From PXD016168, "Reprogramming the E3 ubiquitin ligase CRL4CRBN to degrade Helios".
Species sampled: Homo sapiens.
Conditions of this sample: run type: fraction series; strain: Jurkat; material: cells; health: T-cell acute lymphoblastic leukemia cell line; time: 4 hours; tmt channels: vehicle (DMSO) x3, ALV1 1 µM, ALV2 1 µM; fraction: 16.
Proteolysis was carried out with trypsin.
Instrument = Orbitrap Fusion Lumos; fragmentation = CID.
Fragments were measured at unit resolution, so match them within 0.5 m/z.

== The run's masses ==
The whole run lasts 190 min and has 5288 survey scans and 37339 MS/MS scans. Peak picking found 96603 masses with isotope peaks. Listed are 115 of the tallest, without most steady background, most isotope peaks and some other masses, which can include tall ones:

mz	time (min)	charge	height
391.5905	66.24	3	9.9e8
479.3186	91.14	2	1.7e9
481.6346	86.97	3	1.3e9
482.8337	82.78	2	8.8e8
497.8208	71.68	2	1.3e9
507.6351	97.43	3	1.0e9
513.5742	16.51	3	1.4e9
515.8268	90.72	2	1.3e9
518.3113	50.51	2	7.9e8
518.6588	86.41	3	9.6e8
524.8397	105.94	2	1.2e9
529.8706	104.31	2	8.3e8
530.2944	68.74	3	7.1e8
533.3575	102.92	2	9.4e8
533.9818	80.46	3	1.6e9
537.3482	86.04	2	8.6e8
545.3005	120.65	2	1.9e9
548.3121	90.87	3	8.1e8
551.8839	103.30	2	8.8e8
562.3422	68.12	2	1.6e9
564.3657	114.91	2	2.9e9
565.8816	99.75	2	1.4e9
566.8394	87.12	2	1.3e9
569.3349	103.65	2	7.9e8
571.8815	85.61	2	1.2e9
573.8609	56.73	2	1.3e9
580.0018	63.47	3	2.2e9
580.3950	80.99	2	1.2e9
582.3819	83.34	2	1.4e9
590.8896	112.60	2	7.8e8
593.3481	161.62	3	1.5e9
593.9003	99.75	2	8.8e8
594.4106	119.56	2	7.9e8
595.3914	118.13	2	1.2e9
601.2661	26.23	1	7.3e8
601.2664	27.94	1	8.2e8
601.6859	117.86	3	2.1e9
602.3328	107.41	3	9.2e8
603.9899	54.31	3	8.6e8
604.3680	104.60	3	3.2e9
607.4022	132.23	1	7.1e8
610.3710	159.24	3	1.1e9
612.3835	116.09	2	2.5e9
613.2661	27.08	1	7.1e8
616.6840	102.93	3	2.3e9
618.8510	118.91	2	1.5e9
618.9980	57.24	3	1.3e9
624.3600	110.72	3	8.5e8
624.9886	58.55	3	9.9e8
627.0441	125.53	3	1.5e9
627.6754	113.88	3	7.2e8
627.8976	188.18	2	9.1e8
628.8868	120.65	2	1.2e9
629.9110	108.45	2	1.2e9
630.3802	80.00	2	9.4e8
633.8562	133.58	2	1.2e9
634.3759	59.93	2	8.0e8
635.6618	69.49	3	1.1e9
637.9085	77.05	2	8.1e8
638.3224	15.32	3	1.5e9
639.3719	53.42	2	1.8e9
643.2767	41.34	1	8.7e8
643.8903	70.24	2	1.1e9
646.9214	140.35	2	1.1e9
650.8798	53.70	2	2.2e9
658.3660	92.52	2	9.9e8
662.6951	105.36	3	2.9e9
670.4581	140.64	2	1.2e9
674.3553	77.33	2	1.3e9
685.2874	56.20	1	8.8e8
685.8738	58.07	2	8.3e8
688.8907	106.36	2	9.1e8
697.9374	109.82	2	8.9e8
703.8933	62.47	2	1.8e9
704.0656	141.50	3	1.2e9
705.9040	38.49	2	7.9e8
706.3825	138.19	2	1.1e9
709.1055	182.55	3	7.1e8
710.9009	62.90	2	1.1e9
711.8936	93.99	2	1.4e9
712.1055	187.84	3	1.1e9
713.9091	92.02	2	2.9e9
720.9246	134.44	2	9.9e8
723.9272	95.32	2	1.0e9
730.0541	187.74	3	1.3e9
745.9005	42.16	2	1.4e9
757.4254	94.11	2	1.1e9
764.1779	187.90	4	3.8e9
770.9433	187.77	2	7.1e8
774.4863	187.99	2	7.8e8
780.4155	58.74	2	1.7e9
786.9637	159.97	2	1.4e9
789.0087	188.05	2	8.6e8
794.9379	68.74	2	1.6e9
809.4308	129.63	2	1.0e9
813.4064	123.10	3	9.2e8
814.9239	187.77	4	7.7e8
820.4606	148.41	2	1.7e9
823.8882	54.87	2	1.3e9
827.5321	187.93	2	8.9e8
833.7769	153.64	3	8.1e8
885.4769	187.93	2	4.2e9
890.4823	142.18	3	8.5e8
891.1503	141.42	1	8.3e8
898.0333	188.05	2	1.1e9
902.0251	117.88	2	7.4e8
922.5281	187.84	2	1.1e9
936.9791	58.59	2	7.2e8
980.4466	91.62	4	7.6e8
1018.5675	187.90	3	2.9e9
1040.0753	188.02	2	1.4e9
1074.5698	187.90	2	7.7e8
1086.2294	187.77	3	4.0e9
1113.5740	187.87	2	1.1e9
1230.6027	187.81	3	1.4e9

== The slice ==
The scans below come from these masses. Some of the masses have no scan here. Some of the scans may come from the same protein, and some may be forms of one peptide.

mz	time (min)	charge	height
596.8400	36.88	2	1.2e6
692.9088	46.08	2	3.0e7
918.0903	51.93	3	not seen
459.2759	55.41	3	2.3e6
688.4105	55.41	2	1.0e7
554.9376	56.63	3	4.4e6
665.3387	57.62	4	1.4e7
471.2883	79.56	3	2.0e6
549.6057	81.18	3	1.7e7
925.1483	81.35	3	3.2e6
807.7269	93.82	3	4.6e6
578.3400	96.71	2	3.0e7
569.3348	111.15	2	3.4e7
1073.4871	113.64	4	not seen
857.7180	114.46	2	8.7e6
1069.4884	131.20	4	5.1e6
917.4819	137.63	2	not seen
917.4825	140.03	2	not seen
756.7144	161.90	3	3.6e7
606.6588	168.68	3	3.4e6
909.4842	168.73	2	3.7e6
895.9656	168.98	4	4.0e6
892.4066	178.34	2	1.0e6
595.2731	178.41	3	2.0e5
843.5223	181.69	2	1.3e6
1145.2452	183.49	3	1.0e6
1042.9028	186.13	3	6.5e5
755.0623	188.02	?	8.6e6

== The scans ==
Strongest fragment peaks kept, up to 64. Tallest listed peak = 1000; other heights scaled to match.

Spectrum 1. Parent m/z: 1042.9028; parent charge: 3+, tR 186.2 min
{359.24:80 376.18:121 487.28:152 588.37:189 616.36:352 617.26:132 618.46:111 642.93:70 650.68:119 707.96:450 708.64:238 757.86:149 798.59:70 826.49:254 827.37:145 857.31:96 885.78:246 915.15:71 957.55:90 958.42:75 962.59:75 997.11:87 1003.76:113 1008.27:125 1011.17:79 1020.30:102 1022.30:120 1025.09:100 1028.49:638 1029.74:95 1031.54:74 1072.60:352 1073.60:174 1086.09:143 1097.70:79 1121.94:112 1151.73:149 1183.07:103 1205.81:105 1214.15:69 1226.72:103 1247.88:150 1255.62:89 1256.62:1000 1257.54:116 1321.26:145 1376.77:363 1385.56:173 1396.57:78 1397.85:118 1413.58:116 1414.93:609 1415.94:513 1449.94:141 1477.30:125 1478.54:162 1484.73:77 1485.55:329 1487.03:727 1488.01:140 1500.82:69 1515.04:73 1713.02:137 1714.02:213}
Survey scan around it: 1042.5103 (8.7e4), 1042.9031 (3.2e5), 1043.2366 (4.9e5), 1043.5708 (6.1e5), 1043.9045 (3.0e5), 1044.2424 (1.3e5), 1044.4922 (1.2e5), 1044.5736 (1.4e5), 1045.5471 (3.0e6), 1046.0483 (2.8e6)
Labelled peaks:
* 1256.62 = y20++
* 1028.49 = y16++
* 1414.93 = y10+
* 1415.94 = y10+ isotope
* 707.96 = y10++
* 1072.60 = b7+
* 616.36 = b3+
* 826.49 = b5+
* 1714.02 = y13+
* 588.37 = a3+
* 1073.60 = b7+ isotope
* 487.28 = b2+
* 757.86 = y11++
* 827.37 = b5+ isotope
* 1086.09 = y17++
* 1713.02 = b13+
* 617.26 = b3+ isotope
* 376.18 = y1+
* 1397.85 = y10-NH3+
* 1121.94 = b17++
* 618.46 = y3+
* 1205.81 = b19++
* 857.31 = b13++ or y13++
* 957.55 = b6+
* 1396.57 = b10-NH3+
* 1500.82 = b11+
Top hit: [TMT6plex]-EQEPIMDNNISLVPFERPAVIEK[TMT6plex] [high]

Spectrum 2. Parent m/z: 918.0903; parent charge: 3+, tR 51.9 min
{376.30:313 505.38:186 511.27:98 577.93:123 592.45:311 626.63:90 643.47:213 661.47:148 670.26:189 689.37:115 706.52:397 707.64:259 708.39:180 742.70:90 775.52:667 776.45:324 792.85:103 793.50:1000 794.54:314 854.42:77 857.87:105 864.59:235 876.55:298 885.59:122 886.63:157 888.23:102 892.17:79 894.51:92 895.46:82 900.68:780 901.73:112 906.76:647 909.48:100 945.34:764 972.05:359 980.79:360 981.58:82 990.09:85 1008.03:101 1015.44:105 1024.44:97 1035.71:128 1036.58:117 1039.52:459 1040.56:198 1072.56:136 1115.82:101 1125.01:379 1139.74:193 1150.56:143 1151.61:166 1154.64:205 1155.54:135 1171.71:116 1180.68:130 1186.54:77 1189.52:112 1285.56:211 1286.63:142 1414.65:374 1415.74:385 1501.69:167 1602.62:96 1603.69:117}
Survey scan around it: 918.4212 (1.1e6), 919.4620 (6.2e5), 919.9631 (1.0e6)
Labelled peaks:
* 793.50 = y5+
* 945.34 = b15++
* 775.52 = b5+
* 706.52 = y4+
* 1415.74 = b10+ isotope
* 1414.65 = b10+
* 980.79 = b16++
* 776.45 = b5+ isotope
* 794.54 = y5+ isotope
* 376.30 = y1+
* 592.45 = y3+
* 876.55 = b6+
* 864.59 = y6+
* 1285.56 = b9+
* 1154.64 = b8+
* 670.26 = y11++
* 505.38 = y2+
* 1501.69 = b11+
* 1150.56 = y9+
* 1286.63 = b9+ isotope
* 1155.54 = b8+ isotope
* 1035.71 = y8+
* 689.37 = y4-NH3+
* 857.87 = y14++
* 626.63 = y10++
Top hit: [TMT6plex]-AQC[Carbamidomethyl]SVTYDMESTDNGASNSEK[TMT6plex] [high]

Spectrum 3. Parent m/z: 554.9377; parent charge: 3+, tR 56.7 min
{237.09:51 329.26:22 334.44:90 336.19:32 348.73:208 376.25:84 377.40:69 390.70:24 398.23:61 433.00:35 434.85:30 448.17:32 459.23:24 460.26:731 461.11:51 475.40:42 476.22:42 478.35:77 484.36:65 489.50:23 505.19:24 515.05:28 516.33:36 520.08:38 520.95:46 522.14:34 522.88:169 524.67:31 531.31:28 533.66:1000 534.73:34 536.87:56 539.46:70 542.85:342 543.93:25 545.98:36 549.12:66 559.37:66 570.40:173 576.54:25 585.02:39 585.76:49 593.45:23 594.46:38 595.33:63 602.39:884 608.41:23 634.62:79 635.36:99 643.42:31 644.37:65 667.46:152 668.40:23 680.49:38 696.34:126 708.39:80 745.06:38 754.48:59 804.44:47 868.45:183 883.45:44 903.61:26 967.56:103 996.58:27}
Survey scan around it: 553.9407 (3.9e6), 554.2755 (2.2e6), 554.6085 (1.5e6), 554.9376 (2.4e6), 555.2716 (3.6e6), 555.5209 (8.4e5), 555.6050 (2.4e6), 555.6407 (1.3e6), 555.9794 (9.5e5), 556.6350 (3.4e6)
Labelled peaks:
* 602.39 = y9++
* 460.26 = b2+
* 348.73 = b4++
* 868.45 = y6+
* 696.34 = b4+
* 967.56 = y7+
* 708.39 = y5+
* 478.35 = b6++
* 559.37 = b3+
* 484.36 = y7++
* 595.33 = y4+
* 398.23 = b5++
* 461.11 = b2+ isotope
* 531.31 = a3+
* 608.41 = b8++
Top hit: [TMT6plex]-DDVHVC[Carbamidomethyl]IM[Oxidation]C[Carbamidomethyl]LR [high]

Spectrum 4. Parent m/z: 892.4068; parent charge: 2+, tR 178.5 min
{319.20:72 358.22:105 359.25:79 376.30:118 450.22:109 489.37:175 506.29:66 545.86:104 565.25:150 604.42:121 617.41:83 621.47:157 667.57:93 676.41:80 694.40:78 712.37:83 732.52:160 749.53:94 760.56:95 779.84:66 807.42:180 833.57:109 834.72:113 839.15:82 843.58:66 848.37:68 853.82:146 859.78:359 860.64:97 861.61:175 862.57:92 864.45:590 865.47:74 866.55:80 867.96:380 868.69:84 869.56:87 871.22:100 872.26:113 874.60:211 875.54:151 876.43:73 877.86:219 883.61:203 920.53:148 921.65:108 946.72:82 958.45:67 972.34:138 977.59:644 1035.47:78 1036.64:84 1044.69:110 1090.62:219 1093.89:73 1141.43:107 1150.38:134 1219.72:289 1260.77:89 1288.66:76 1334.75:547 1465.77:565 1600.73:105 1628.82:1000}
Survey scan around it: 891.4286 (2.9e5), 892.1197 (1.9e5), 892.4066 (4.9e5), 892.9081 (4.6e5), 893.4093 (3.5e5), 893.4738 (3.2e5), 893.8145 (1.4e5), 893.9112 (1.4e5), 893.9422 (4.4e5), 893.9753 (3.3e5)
Labelled peaks:
* 1628.82 = b11+
* 977.59 = b6+
* 864.45 = b5+
* 1465.77 = b10+
* 1334.75 = b9+
* 1219.72 = b8+
* 1090.62 = b7+
* 883.61 = precursor-H2O++
* 807.42 = y6+
* 732.52 = b4-NH3+
* 621.47 = b3+
* 565.25 = y4+
* 920.53 = y7+
* 450.22 = y3+
* 921.65 = y7+ isotope
* 749.53 = b4+
* 676.41 = y5-H2O+
* 1035.47 = y8+
* 694.40 = y5+
* 865.47 = b5+ isotope
* 319.20 = y2+
Top hit: [TMT6plex]-DFEQDILEDMYH [high]

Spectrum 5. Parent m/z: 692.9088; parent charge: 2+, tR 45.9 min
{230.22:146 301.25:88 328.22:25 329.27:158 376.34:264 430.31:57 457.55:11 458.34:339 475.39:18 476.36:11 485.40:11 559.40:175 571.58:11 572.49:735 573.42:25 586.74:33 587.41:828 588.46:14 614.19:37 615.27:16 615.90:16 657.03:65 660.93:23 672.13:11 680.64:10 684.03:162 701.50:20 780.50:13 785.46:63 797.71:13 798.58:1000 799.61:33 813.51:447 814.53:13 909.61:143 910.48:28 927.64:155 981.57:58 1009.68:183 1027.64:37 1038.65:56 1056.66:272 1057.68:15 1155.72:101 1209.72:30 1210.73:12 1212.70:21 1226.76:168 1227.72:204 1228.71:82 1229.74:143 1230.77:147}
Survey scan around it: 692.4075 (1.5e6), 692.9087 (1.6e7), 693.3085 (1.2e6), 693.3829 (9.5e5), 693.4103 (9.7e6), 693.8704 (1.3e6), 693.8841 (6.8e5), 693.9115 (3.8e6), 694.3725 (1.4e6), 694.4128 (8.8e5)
Labelled peaks:
* 798.58 = y5+
* 587.41 = b3+
* 572.49 = y3+
* 813.51 = b5+
* 458.34 = b2+
* 1056.66 = y7+
* 376.34 = y1+
* 1009.68 = b7+
* 559.40 = a3+
* 684.03 = precursor-H2O++
* 329.27 = b1+
* 927.64 = y6+
* 909.61 = y6-H2O+
* 301.25 = a1+
* 785.46 = a5+
* 981.57 = a7+
* 430.31 = a2+
* 1038.65 = y7-H2O+
* 799.61 = y5+ isotope
* 573.42 = y3+ isotope
* 475.39 = y2+
* 1057.68 = y7+ isotope
* 588.46 = b3+ isotope
* 814.53 = b5+ isotope
Top hit: [TMT6plex]-VEEPEPVK[TMT6plex] [high]

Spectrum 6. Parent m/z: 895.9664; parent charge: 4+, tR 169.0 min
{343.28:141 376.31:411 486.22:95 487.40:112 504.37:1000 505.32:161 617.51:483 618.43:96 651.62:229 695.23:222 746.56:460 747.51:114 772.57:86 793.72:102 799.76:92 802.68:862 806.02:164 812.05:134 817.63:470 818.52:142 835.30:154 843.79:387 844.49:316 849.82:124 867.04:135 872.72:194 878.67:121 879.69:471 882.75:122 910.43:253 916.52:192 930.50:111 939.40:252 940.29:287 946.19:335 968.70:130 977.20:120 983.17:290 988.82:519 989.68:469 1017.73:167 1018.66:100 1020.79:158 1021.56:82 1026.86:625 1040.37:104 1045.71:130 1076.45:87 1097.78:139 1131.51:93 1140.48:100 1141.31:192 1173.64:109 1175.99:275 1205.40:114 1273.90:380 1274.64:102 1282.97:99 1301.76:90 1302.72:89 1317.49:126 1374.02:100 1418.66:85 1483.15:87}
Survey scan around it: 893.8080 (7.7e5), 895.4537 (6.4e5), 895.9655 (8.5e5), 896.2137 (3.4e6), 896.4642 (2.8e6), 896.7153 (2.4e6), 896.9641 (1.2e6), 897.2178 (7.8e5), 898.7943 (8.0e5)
Labelled peaks:
* 504.37 = y2+
* 802.68 = b6+ or b13++
* 617.51 = y3+
* 879.69 = b15-H2O++
* 817.63 = y5+
* 746.56 = y4+
* 376.31 = y1+
* 1273.90 = b22-H2O++
* 1175.99 = b20++
* 939.40 = y15++
* 1017.73 = y7+
* 505.32 = y2+ isotope
* 818.52 = y5+ isotope
* 343.28 = b1+
* 1045.71 = b8+
* 968.70 = b16++
* 747.51 = y4+ isotope
* 487.40 = y2-NH3+
* 1173.64 = b9+
* 1040.37 = y17++
* 1140.48 = b19++ or y19++
* 1018.66 = y7+ isotope
* 1374.02 = b24-H2O++
* 1282.97 = b22++
* 618.43 = y3+ isotope
* 1301.76 = b10+
* 1302.72 = b10+ isotope
* 1076.45 = b18++
* 1483.15 = b26++
Top hit: [TMT6plex]-LPSSSTWGQQSNTTAC[Carbamidomethyl]QSQATLSLAEIQK[TMT6plex] [high]

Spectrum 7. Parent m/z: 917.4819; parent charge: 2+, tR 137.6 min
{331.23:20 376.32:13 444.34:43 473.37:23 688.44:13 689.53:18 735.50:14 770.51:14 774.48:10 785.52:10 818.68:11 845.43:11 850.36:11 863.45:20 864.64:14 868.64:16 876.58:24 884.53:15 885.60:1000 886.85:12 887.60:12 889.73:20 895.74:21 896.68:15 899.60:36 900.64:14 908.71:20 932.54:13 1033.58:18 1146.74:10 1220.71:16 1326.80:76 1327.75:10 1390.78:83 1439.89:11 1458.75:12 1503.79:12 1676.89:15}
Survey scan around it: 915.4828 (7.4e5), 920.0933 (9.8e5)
Labelled peaks:
* 885.60 = b6-NH3+
* 1390.78 = y12+
* 444.34 = b2+
* 331.23 = b1+
* 908.71 = precursor-H2O++
* 1220.71 = b9+
* 688.44 = b4+
* 774.48 = y6+
Top hit: [TMT6plex]-TLPM[Oxidation]LTSAC[Carbamidomethyl]PGWVR [fairly high]

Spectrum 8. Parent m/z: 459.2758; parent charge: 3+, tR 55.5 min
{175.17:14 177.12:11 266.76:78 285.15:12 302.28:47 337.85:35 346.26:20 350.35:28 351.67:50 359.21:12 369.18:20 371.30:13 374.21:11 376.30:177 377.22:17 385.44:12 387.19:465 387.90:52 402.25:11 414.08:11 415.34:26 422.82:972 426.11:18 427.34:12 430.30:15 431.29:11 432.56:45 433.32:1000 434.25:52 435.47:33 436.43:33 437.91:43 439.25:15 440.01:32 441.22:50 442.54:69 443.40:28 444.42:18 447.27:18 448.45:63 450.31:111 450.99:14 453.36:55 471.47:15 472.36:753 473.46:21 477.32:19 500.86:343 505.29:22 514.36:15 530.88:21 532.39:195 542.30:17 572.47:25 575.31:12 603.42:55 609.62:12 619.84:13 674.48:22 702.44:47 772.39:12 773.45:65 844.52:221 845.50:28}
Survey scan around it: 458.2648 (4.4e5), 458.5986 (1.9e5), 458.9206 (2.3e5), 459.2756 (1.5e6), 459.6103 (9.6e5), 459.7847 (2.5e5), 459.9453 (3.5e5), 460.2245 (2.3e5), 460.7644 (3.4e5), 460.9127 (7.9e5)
Labelled peaks:
* 433.32 = y2+
* 422.82 = b6++
* 472.36 = b7++
* 387.19 = b5++ or y6++
* 500.86 = b8++
* 844.52 = b6+
* 532.39 = y3+
* 376.30 = y1+
* 266.76 = y3++
* 434.25 = y2+ isotope
* 351.67 = b4++
* 702.44 = b4+
* 337.85 = y5++
* 845.50 = b6+ isotope
* 415.34 = y2-H2O+
* 674.48 = y5+
* 377.22 = y1+ isotope
Top hit: [TMT6plex]-NC[Carbamidomethyl]VVAAVGK[TMT6plex] [high]

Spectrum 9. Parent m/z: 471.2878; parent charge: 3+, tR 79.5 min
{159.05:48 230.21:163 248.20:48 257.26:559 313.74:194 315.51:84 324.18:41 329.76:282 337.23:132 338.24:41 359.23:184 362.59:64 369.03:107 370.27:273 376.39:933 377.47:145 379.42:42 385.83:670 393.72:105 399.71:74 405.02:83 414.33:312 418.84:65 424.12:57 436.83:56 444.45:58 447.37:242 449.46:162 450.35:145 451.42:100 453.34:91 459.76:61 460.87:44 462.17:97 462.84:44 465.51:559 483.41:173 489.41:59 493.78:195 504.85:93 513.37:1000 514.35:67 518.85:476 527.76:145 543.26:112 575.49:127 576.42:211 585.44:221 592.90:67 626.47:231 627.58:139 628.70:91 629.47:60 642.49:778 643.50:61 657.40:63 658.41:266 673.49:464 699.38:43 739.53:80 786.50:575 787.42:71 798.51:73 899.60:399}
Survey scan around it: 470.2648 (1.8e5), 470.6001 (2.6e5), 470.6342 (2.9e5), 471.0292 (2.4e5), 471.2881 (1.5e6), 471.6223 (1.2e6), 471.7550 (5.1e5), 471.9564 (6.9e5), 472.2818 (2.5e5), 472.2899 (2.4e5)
Labelled peaks:
* 513.37 = y2+
* 376.39 = y1+
* 786.50 = b4+
* 257.26 = y2++
* 465.51 = precursor-H2O+++
* 518.85 = b6++
* 899.60 = b5+
* 658.41 = b3+
* 626.47 = y3+
* 313.74 = y3++
* 359.23 = b1+
* 527.76 = y6++
* 377.47 = y1+ isotope
* 393.72 = b4++
* 787.42 = b4+ isotope
* 514.35 = y2+ isotope
* 159.05 = imm. W
Top hit: [TMT6plex]-ELWQIHK[TMT6plex] [high]

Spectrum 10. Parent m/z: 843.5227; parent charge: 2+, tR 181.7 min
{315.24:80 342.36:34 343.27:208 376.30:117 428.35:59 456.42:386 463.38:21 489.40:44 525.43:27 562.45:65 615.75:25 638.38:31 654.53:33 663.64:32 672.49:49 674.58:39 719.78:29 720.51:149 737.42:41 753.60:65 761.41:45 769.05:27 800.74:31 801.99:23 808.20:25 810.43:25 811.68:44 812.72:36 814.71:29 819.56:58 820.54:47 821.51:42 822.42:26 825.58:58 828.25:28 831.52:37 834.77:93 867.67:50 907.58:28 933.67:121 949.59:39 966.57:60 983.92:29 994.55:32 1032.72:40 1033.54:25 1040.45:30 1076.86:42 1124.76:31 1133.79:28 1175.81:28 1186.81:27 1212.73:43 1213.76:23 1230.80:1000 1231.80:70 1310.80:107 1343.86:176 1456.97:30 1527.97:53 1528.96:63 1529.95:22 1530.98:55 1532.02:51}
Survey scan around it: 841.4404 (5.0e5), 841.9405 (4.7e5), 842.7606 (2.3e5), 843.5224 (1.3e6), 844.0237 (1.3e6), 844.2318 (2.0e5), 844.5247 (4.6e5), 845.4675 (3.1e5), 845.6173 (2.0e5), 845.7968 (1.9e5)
Labelled peaks:
* 1230.80 = y9+
* 456.42 = b2+
* 343.27 = b1+
* 1343.86 = y10+
* 720.51 = y4+
* 933.67 = y6+
* 376.30 = y1+
* 1310.80 = b10+
* 834.77 = precursor-H2O++
* 315.24 = a1+
* 1231.80 = y9+ isotope
* 753.60 = b5+
* 562.45 = y2+
* 966.57 = b7+
* 428.35 = a2+
* 819.56 = y5+
* 867.67 = b6+
* 672.49 = y10++
* 1212.73 = y9-H2O+
* 1032.72 = y7+
* 949.59 = b7-NH3+
* 654.53 = b4+
* 1124.76 = b9+
* 1133.79 = y8+
* 525.43 = a3+
* 1033.54 = y7+ isotope
Top hit: [TMT6plex]-IIPTVNVGTWK[TMT6plex] [high]

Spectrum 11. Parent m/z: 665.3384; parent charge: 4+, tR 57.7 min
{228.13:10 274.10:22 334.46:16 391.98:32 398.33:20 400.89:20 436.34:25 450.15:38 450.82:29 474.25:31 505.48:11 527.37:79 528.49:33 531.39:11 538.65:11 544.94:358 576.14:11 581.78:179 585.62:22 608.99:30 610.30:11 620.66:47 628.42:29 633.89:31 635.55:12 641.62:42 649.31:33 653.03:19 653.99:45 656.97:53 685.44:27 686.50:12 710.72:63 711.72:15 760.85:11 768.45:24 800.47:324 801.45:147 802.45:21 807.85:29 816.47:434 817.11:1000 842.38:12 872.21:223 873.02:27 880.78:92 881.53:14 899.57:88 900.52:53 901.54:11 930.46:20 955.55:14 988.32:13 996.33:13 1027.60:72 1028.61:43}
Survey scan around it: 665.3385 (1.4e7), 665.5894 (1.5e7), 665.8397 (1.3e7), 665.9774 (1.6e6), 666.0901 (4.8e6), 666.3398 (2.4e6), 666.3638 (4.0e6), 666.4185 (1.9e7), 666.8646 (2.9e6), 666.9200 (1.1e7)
Labelled peaks:
* 816.47 = y14++
* 544.94 = y14+++
* 800.47 = b6+
* 581.78 = y15-H2O+++ or y15-NH3+++
* 801.45 = b6+ isotope
* 880.78 = y15++
* 899.57 = b7+
* 527.37 = b3+
* 1027.60 = b8+
* 710.72 = y12++
* 900.52 = b7+ isotope
* 653.99 = y11++
* 1028.61 = b8+ isotope
* 528.49 = b3+ isotope
* 628.42 = b4+
* 685.44 = b5+
* 398.33 = b2+
* 686.50 = b5+ isotope
Top hit: [TMT6plex]-PAETGDVQPDIHLTSAEHENLR [high]

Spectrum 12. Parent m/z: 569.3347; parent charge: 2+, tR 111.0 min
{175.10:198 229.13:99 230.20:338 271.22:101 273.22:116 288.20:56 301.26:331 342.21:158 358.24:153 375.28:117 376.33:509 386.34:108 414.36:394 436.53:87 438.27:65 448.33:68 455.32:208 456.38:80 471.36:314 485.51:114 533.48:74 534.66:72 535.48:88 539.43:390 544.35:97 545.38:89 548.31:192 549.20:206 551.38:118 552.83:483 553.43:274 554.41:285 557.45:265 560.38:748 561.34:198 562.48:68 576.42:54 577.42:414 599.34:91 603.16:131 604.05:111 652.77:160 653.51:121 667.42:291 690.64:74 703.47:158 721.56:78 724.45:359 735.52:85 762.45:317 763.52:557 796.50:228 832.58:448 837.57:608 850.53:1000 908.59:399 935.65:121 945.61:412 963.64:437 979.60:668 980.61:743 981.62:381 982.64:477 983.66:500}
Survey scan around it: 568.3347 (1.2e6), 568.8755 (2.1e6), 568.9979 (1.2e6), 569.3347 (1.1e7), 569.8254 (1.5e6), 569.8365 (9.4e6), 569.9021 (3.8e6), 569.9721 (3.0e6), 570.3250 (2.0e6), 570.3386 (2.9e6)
Labelled peaks:
* 850.53 = b5+
* 560.38 = precursor-H2O++
* 837.57 = y6+
* 763.52 = b4+
* 963.64 = b6+
* 577.42 = b3+
* 945.61 = b6-H2O+
* 414.36 = b2+
* 724.45 = y5+
* 301.26 = b1+
* 175.10 = y1+
* 561.34 = y4+
* 358.24 = y3-NH3+
* 935.65 = a6+
* 375.28 = y3+
* 273.22 = a1+
* 386.34 = a2+
* 271.22 = y2-NH3+
* 544.35 = y4-NH3+
* 735.52 = a4+
* 562.48 = y4+ isotope
* 288.20 = y2+
Top hit: [TMT6plex]-ALYWSIR [high]

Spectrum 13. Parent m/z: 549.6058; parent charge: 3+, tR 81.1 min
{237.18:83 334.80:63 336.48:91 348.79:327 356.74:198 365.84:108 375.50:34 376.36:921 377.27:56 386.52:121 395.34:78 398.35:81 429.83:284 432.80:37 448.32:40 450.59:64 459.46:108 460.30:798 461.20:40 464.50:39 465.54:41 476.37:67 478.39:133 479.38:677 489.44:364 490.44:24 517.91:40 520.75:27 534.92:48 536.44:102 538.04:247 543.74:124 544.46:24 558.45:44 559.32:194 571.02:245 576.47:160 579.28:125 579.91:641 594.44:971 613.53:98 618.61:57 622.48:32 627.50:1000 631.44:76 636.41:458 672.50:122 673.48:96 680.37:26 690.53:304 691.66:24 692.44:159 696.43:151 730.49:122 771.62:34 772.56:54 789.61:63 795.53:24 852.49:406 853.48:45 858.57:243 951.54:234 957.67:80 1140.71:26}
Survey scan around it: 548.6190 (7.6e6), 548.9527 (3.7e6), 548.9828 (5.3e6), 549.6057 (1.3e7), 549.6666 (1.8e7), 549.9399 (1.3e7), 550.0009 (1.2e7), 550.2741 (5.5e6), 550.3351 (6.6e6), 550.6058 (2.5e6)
Relative to scan 3, the neutral mass is about 16.00 Da lighter. Recurring here: scan 3's b2+, b3+, b4+, b4++, b5++ and b6++. Shifted by that mass, divided by the ion's charge: scan 3's y4+ to 579.28, y5+ to 692.44, y6+ to 852.49, y7+ to 951.54, y7++ to 476.37.
Labelled peaks:
* 594.44 = y9++
* 460.30 = b2+
* 852.49 = y6+
* 348.79 = b4++
* 951.54 = y7+
* 559.32 = b3+
* 692.44 = y5+
* 696.43 = b4+
* 478.39 = b6++
* 579.28 = y4+
* 543.74 = precursor-H2O+++
* 398.35 = b5++
* 476.37 = y7++
* 534.92 = b7++
* 853.48 = y6+ isotope
* 461.20 = b2+ isotope
* 448.32 = y3+
* 680.37 = b9++
* 795.53 = b5+
Top hit: [TMT6plex]-DDVHVC[Carbamidomethyl]IMC[Carbamidomethyl]LR [high]

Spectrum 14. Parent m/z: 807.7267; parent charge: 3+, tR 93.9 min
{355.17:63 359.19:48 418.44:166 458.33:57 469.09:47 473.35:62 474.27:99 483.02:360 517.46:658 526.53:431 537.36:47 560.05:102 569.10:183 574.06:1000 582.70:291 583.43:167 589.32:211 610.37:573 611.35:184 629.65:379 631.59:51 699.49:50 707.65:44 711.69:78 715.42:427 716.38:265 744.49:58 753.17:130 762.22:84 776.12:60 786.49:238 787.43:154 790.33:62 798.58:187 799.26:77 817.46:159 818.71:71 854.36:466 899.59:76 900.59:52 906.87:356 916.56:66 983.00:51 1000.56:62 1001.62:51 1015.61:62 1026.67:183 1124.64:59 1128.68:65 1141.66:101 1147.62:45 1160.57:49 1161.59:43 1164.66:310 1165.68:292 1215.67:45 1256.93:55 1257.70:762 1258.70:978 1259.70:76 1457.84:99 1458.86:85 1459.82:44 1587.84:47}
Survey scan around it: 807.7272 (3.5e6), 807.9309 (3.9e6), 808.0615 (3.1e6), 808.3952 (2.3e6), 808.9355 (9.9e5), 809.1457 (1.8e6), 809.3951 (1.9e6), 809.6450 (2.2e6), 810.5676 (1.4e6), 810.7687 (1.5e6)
Labelled peaks:
* 574.06 = b9-H2O++
* 1257.70 = y10+
* 610.37 = b4+
* 854.36 = b14++
* 526.53 = b8++
* 715.42 = y5+
* 629.65 = y10++
* 483.02 = b7++
* 906.87 = y15++
* 1164.66 = b9+
* 582.70 = b9++
* 786.49 = y6+
* 611.35 = b4+ isotope
* 418.44 = b6++
* 817.46 = b6-H2O+
* 787.43 = y6+ isotope
* 753.17 = b12-H2O++
* 1457.84 = y12+
* 1458.86 = y12+ isotope
* 762.22 = b12++
* 711.69 = b11++
* 899.59 = y7+
* 1000.56 = y8+
* 473.35 = b3+
* 458.33 = y3+
* 900.59 = y7+ isotope
* 631.59 = b10++
* 1160.57 = y9+
* 359.19 = b1+
* 1147.62 = b9-NH3+
* 1161.59 = y9+ isotope
Top hit: [TMT6plex]-EGGHPQESLPC[Carbamidomethyl]TLAPC[Carbamidomethyl]PWR [high]

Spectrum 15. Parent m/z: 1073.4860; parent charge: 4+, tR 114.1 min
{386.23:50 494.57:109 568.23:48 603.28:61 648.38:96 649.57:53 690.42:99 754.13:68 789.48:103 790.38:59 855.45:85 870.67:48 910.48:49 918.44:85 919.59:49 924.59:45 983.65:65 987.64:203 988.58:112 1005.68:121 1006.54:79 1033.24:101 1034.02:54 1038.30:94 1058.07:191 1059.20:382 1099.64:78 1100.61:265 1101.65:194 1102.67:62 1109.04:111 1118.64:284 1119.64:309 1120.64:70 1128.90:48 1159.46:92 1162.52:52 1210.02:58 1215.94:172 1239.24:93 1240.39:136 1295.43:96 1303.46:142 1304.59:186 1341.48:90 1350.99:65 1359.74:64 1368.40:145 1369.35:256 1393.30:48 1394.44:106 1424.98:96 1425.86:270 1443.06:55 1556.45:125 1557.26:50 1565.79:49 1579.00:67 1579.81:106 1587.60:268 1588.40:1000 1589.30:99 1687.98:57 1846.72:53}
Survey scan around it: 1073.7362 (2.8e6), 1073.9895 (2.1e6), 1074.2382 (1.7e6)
Labelled peaks:
* 1119.64 = y30-H2O+++ or y30-NH3+++
* 1118.64 = b9+
* 1425.86 = b12-H2O+
* 1587.60 = y28++
* 1100.61 = b9-H2O+
* 987.64 = b8-H2O+
* 1368.40 = y24++
* 1303.46 = y23++
* 1556.45 = b28-H2O++
* 1005.68 = b8+
* 988.58 = b8-H2O+ isotope
* 789.48 = b6+
* 690.42 = b5+
* 648.38 = y5+
* 1424.98 = y25++
* 1239.24 = y22++
* 1159.46 = y21++
* 918.44 = b7+
* 1006.54 = b8+ isotope
* 1099.64 = y20-H2O++
* 754.13 = y13++
* 603.28 = b4+
* 790.38 = b6+ isotope
* 649.57 = y5+ isotope
* 1162.52 = y9+
* 386.23 = y3+
* 919.59 = b7+ isotope
* 910.48 = y7+
* 1393.30 = b24++
Top hit: [TMT6plex]-SQSASVESIPEVLEEC[Carbamidomethyl]TSPADHSDSASVHDM[Oxidation]DYVNPR [fairly high]

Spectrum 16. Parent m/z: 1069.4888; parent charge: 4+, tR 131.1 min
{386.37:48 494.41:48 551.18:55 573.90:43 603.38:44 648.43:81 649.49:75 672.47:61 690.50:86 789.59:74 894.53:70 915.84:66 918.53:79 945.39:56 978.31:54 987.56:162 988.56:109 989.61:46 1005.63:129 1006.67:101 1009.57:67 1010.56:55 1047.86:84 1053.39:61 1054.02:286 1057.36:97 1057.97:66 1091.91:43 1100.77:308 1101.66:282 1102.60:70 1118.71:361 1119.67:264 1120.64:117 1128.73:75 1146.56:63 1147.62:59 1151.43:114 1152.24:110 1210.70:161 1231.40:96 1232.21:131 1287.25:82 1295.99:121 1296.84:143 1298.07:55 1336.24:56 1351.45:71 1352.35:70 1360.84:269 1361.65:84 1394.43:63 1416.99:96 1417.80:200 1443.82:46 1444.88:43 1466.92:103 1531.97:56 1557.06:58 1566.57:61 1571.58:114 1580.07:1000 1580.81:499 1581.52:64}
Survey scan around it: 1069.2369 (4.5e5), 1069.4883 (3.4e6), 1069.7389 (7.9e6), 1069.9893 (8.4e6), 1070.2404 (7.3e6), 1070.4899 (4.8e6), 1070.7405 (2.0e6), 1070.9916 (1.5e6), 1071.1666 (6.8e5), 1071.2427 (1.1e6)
Against scan 15, this peptide measures about 15.99 Da lighter. The peaks in common include that scan's b4+, b5+, b6+, b7+, b8+, b9+, y3+ and y5+. Moved by the same mass, divided by the ion's charge: that scan's y7+ to 894.53, y9+ to 1146.56, y21++ to 1151.43, y22++ to 1231.40, y25++ to 1416.99.
Labelled peaks:
* 1118.71 = b9+
* 1100.77 = y20++
* 1119.67 = b9+ isotope
* 987.56 = b8-H2O+
* 1005.63 = b8+
* 1295.99 = y23++
* 1151.43 = y21++
* 988.56 = b8-H2O+ isotope
* 1006.67 = b8+ isotope
* 1057.36 = y19++
* 1231.40 = y22++
* 1416.99 = y25++
* 690.50 = b5+
* 648.43 = y5+
* 918.53 = b7+
* 789.59 = b6+
* 894.53 = y7+
* 1009.57 = y8+
* 1146.56 = y9+
* 386.37 = y3+
* 1443.82 = b12+
* 603.38 = b4+
* 573.90 = y9++
* 1444.88 = b12+ isotope
Top hit: [TMT6plex]-SQSASVESIPEVLEEC[Carbamidomethyl]TSPADHSDSASVHDMDYVNPR [high]

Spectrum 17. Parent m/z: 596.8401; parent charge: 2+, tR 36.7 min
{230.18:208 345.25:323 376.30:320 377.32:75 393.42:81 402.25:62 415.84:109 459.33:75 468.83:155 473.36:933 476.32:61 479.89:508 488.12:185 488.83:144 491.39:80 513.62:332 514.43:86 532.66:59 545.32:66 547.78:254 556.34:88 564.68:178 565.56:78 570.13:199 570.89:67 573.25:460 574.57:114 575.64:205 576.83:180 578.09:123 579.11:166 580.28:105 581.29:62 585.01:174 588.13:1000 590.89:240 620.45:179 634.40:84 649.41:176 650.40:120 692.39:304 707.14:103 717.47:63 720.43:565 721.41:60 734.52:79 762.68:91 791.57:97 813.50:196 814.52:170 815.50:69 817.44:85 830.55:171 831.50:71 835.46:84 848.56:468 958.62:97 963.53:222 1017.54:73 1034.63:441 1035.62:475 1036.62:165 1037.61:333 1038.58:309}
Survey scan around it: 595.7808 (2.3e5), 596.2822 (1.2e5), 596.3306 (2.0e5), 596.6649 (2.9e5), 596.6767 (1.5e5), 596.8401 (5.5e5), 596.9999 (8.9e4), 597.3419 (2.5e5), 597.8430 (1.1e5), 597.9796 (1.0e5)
Labelled peaks:
* 588.13 = precursor-H2O++
* 473.36 = y2+
* 720.43 = b5+
* 848.56 = y6+
* 573.25 = b4+
* 345.25 = b1+
* 376.30 = y1+
* 620.45 = y3+
* 830.55 = y6-H2O+
* 791.57 = y5+
* 556.34 = b4-NH3+
* 817.44 = b6+
* 734.52 = y4+
* 459.33 = b3+
* 377.32 = y1+ isotope
* 545.32 = a4+
* 717.47 = y4-NH3+
* 402.25 = b2+
* 721.41 = b5+ isotope
Top hit: [TMT6plex]-DGGNFPK[TMT6plex] [high]

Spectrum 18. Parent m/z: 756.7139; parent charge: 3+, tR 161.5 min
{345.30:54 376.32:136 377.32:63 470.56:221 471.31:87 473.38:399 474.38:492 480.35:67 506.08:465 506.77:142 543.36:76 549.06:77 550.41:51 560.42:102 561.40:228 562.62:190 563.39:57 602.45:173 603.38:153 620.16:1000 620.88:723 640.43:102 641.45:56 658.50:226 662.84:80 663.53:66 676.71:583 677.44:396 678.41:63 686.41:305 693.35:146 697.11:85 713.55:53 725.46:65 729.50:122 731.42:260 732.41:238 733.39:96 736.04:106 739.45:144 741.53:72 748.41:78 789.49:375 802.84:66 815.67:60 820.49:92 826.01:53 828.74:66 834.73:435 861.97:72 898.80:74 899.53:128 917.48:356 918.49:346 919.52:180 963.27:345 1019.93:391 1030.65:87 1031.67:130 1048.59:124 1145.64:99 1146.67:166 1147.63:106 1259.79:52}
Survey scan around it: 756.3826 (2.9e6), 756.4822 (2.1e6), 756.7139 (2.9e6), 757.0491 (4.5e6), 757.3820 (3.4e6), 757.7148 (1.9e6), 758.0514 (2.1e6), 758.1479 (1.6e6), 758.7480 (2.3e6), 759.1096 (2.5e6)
Labelled peaks:
* 620.16 = b9++
* 676.71 = b10++
* 506.08 = b7++
* 473.38 = y4+
* 917.48 = y7+
* 731.42 = y6+
* 470.56 = b6++
* 602.45 = y5+
* 506.77 = y8-H2O++
* 899.53 = y7-H2O+
* 640.43 = b3+
* 1145.64 = y9+
* 1030.65 = y8+
* 898.80 = b13++
* 480.35 = b2+
* 641.45 = b3+ isotope
* 345.30 = y3+
* 713.55 = y6-H2O+
Top hit: [TMT6plex]-LHC[Carbamidomethyl]PSDALDLWEEQLGR [high]

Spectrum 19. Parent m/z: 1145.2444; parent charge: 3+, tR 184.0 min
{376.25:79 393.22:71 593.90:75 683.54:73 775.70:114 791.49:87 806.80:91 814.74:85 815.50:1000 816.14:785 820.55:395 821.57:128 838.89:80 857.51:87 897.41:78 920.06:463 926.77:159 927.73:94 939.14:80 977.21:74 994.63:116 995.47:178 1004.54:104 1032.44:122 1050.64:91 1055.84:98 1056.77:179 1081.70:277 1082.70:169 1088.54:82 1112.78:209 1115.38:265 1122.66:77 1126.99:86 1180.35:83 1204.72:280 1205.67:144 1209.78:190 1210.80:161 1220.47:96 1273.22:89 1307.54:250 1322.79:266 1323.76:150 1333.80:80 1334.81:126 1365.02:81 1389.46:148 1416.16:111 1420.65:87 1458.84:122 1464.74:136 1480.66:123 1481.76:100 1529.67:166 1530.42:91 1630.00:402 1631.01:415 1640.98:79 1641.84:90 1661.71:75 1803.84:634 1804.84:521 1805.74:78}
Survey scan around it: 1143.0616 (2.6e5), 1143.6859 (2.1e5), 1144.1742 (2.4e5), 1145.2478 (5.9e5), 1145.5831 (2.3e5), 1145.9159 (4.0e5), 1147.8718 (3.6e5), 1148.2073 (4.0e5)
Labelled peaks:
* 815.50 = y13++
* 1803.84 = b14+
* 1804.84 = b14+ isotope
* 820.55 = b6+
* 1204.72 = b10+
* 1307.54 = y21++
* 1112.78 = b18++
* 995.47 = y7+
* 1082.70 = y8+
* 1529.67 = b26++
* 1323.76 = y10+
* 1205.67 = b10+ isotope
* 821.57 = b6+ isotope
* 1334.81 = b23++
* 1480.66 = b12+
* 1416.16 = b24++
* 1004.54 = b8+
* 1481.76 = b12+ isotope
* 1220.47 = b20++
* 1641.84 = b13+ isotope
* 1333.80 = b11+
* 376.25 = y1+
* 1640.98 = b13+
* 897.41 = y14++
* 393.22 = b1+
Top hit: [TMT6plex]-YLAGADPSTVEM[Oxidation]C[Carbamidomethyl]YPPIIQSGGN[Deamidated]YNLK[TMT6plex] [medium]; or [TMT6plex]-YLAGADPSTVEM[Oxidation]C[Carbamidomethyl]YPPIIQ[Deamidated]SGGNYNLK[TMT6plex] [very low]; or [TMT6plex]-YLAGADPSTVEM[Oxidation]C[Carbamidomethyl]YPPIIQSGGNYN[Deamidated]LK[TMT6plex] [very low]

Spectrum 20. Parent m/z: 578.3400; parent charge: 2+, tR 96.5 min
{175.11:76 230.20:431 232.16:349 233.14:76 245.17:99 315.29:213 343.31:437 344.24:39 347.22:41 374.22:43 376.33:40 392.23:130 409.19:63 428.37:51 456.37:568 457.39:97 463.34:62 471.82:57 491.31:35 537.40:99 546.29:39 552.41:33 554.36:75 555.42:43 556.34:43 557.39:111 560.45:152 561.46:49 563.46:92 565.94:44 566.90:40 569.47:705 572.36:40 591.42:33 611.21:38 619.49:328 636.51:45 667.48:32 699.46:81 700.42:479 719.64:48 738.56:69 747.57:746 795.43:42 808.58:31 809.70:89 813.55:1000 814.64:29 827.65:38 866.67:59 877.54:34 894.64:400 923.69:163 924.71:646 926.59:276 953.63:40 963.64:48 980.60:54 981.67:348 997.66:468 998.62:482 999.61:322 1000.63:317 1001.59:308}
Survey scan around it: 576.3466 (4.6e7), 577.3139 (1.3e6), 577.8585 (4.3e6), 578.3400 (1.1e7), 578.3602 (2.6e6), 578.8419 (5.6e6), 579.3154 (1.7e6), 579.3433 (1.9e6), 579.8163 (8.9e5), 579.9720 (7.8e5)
Labelled peaks:
* 813.55 = y6+
* 747.57 = b4+
* 569.47 = precursor-H2O++
* 456.37 = b2+
* 700.42 = y5+
* 343.31 = b1+
* 894.64 = b5+
* 981.67 = b6+
* 619.49 = b3+
* 315.29 = a1+
* 392.23 = y3-NH3+
* 245.17 = y2-NH3+
* 537.40 = y4+
* 457.39 = b2+ isotope
* 175.11 = y1+
* 409.19 = y3+
* 866.67 = a5+
* 428.37 = a2+
* 963.64 = b6-H2O+
* 795.43 = y6-H2O+
* 953.63 = a6+
* 877.54 = b5-NH3+
* 591.42 = a3+
* 814.64 = y6+ isotope
Top hit: [TMT6plex]-ILYQFSR [high]

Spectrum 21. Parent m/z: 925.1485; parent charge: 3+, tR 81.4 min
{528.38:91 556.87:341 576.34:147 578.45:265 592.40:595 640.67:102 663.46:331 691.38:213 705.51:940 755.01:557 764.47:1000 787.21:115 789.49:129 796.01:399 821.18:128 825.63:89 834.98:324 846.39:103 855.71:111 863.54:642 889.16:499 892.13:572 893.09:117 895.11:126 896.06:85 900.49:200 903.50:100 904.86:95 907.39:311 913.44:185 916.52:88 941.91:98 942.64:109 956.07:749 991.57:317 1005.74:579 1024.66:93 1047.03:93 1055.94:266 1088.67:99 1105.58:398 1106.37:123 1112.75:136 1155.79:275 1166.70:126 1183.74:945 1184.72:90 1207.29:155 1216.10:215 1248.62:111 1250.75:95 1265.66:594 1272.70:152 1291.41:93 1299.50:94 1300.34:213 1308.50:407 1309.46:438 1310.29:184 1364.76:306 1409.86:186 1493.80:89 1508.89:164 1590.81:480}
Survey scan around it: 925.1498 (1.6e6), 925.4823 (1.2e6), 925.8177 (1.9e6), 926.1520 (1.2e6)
Labelled peaks:
* 764.47 = y7+
* 1183.74 = b10+
* 705.51 = b12++
* 956.07 = b16++
* 863.54 = y8+
* 592.40 = b10++
* 1265.66 = y11+
* 1005.74 = b17++
* 892.13 = b15++
* 755.01 = b13++
* 1590.81 = y14+
* 796.01 = y14++
* 1105.58 = y10+
* 556.87 = b9++
* 663.46 = y6+
* 834.98 = b14++
* 991.57 = y9+
* 1364.76 = y12+
* 1155.79 = a10+
* 1216.10 = y23++
* 1300.34 = b23++
* 1409.86 = b12+
* 1508.89 = b13+
* 1207.29 = b21++ or y23-H2O++
* 576.34 = y5+
* 1112.75 = b9+
* 1166.70 = b10-NH3+
* 1248.62 = y11-NH3+
* 942.64 = b7+
* 1250.75 = b22++
* 1291.41 = b23-H2O++
* 528.38 = b8++
* 1184.72 = b10+ isotope
* 1493.80 = y13+
* 916.52 = y17++
Top hit: [TMT6plex]-ISRPGMALGAPEVC[Carbamidomethyl]NQVTSSQSVR [high]

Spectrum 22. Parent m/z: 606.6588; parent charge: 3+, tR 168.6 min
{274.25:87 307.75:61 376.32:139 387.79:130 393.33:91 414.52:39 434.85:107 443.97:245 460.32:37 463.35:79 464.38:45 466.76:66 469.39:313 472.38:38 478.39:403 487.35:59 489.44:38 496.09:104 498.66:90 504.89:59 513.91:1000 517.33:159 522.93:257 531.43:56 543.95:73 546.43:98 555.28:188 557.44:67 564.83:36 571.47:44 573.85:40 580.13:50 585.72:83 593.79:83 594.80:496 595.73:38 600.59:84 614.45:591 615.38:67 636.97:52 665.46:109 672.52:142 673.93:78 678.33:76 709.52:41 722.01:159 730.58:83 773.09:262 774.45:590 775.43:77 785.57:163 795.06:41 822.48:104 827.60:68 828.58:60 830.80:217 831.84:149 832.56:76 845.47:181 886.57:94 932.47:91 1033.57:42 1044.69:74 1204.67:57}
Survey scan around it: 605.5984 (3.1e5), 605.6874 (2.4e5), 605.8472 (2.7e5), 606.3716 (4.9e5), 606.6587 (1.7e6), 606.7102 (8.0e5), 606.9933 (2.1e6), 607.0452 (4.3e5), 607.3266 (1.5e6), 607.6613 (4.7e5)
Compared with scan 7, the neutral mass is about 15.99 Da lighter. The peaks in common include scan 7's y6+. Moved by the same mass: scan 7's b4+ to 672.52, b9+ to 1204.67.
Labelled peaks:
* 513.91 = b8-H2O++
* 614.45 = y5+
* 774.45 = y6+
* 478.39 = b7-H2O++
* 773.09 = b12++
* 522.93 = b8++
* 443.97 = b6++
* 845.47 = y7+
* 785.57 = b5+
* 517.33 = y4+
* 672.52 = b4+
* 387.79 = y6++
* 822.48 = b13++
* 886.57 = b6+
* 932.47 = y8+
* 393.33 = b5++
* 274.25 = y2+
* 593.79 = b9-H2O++
* 775.43 = y6+ isotope
* 1044.69 = b8+
* 615.38 = y5+ isotope
* 466.76 = y8++
* 307.75 = y5++
* 487.35 = b7++
* 1204.67 = b9+
* 1033.57 = y9+
* 573.85 = y10++
* 460.32 = y3+
* 564.83 = y10-H2O++
Top hit: [TMT6plex]-TLPMLTSAC[Carbamidomethyl]PGWVR [high]

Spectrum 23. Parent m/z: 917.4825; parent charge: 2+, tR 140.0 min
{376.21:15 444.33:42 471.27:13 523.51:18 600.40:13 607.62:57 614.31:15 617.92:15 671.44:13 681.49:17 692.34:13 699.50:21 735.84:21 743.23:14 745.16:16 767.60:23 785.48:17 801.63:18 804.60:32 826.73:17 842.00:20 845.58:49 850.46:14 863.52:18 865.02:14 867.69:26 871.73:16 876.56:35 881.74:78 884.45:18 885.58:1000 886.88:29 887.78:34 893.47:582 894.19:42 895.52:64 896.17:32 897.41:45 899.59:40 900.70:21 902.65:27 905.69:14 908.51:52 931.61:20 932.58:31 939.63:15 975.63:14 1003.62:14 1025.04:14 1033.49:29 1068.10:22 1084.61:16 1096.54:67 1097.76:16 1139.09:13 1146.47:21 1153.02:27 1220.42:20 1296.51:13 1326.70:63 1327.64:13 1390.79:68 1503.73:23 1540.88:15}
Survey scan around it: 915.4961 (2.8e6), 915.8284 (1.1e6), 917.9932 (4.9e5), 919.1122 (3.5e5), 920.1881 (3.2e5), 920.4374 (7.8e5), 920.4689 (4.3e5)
Relative to scan 22, this peptide measures about 16.00 Da heavier. The peaks in common include scan 22's y7+, y8+ and y9+. Shifted by that mass: that scan's b6+ to 902.65.
Labelled peaks:
* 885.58 = b6-NH3+
* 1390.79 = y12+
* 908.51 = precursor-H2O++
* 845.58 = y7+
* 444.33 = b2+
* 932.58 = y8+
* 1033.49 = y9+
* 902.65 = b6+
* 1503.73 = y13+
Top hit: [TMT6plex]-TLPM[Oxidation]LTSAC[Carbamidomethyl]PGWVR [fairly high]

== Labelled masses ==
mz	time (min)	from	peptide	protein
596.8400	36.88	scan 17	[TMT6plex]-DGGNFPK[TMT6plex]	PSD4
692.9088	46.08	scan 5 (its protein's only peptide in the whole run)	[TMT6plex]-VEEPEPVK[TMT6plex]	SKA1 (rests on one peptide)
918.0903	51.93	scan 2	[TMT6plex]-AQC[Carbamidomethyl]SVTYDMESTDNGASNSEK[TMT6plex]	FMNL1
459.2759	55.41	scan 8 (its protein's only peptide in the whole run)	[TMT6plex]-NC[Carbamidomethyl]VVAAVGK[TMT6plex]	WDR41 (rests on one peptide)
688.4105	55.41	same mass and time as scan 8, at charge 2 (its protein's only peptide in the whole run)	[TMT6plex]-NC[Carbamidomethyl]VVAAVGK[TMT6plex]	WDR41 (rests on one peptide)
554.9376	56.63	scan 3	[TMT6plex]-DDVHVC[Carbamidomethyl]IM[Oxidation]C[Carbamidomethyl]LR	FMNL1 (or a close relative)
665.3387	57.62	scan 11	[TMT6plex]-PAETGDVQPDIHLTSAEHENLR	PSD4
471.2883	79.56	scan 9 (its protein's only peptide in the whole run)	[TMT6plex]-ELWQIHK[TMT6plex]	RPS6KC1 (rests on one peptide)
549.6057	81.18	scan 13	[TMT6plex]-DDVHVC[Carbamidomethyl]IMC[Carbamidomethyl]LR	FMNL1 (or a close relative)
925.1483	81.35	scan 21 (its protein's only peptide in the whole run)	[TMT6plex]-ISRPGMALGAPEVC[Carbamidomethyl]NQVTSSQSVR	R3HDM2 (rests on one peptide)
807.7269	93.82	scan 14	[TMT6plex]-EGGHPQESLPC[Carbamidomethyl]TLAPC[Carbamidomethyl]PWR	PSD4
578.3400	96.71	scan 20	[TMT6plex]-ILYQFSR	PSD4 (or a close relative)
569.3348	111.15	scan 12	[TMT6plex]-ALYWSIR	PSD4
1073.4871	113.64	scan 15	[TMT6plex]-SQSASVESIPEVLEEC[Carbamidomethyl]TSPADHSDSASVHDM[Oxidation]DYVNPR	GBF1
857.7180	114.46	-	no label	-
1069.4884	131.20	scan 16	[TMT6plex]-SQSASVESIPEVLEEC[Carbamidomethyl]TSPADHSDSASVHDMDYVNPR	GBF1
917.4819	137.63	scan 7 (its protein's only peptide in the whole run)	[TMT6plex]-TLPM[Oxidation]LTSAC[Carbamidomethyl]PGWVR	NARF (rests on one peptide)
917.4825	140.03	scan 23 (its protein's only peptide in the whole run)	[TMT6plex]-TLPM[Oxidation]LTSAC[Carbamidomethyl]PGWVR	NARF (rests on one peptide)
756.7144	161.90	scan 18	[TMT6plex]-LHC[Carbamidomethyl]PSDALDLWEEQLGR	PSD4
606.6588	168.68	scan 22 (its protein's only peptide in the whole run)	[TMT6plex]-TLPMLTSAC[Carbamidomethyl]PGWVR	NARF (rests on one peptide)
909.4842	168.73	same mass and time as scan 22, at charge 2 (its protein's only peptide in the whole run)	[TMT6plex]-TLPMLTSAC[Carbamidomethyl]PGWVR	NARF (rests on one peptide)
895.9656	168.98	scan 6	[TMT6plex]-LPSSSTWGQQSNTTAC[Carbamidomethyl]QSQATLSLAEIQK[TMT6plex]	GIGYF2
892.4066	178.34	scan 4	[TMT6plex]-DFEQDILEDMYH	GBF1
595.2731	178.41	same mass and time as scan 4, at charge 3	[TMT6plex]-DFEQDILEDMYH	GBF1
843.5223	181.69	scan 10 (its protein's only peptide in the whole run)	[TMT6plex]-IIPTVNVGTWK[TMT6plex]	DCLRE1A (rests on one peptide)
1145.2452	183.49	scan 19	[TMT6plex]-YLAGADPSTVEM[Oxidation]C[Carbamidomethyl]YPPIIQSGGN[Deamidated]YNLK[TMT6plex] (site uncertain)	SUPT16H
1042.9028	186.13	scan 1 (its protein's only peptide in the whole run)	[TMT6plex]-EQEPIMDNNISLVPFERPAVIEK[TMT6plex]	IKZF2 (rests on one peptide)
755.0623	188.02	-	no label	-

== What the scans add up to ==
- Scans 2, 3 and 13: 2 peptides of Formin-like protein 1 (FMNL1, O95466). These scans cover residues 157-177 and 225-235 of its 1100 residues. 1 of the peptides could also come from a close relative.
- Scans 4, 15 and 16: 2 peptides of Golgi-specific brefeldin A-resistance guanine nucleotide exchange factor 1 (GBF1, Q92538). These scans cover residues 346-382 and 867-878 of its 1860 residues.
- Scans 11, 12, 14, 17, 18 and 20: 6 peptides of PH and SEC7 domain-containing protein 4 (PSD4, Q8NDX1). These scans cover residues 420-438, 526-547, 658-664, 717-723, 728-734 and 986-1002 of its 1056 residues. 1 of the peptides could also come from a close relative.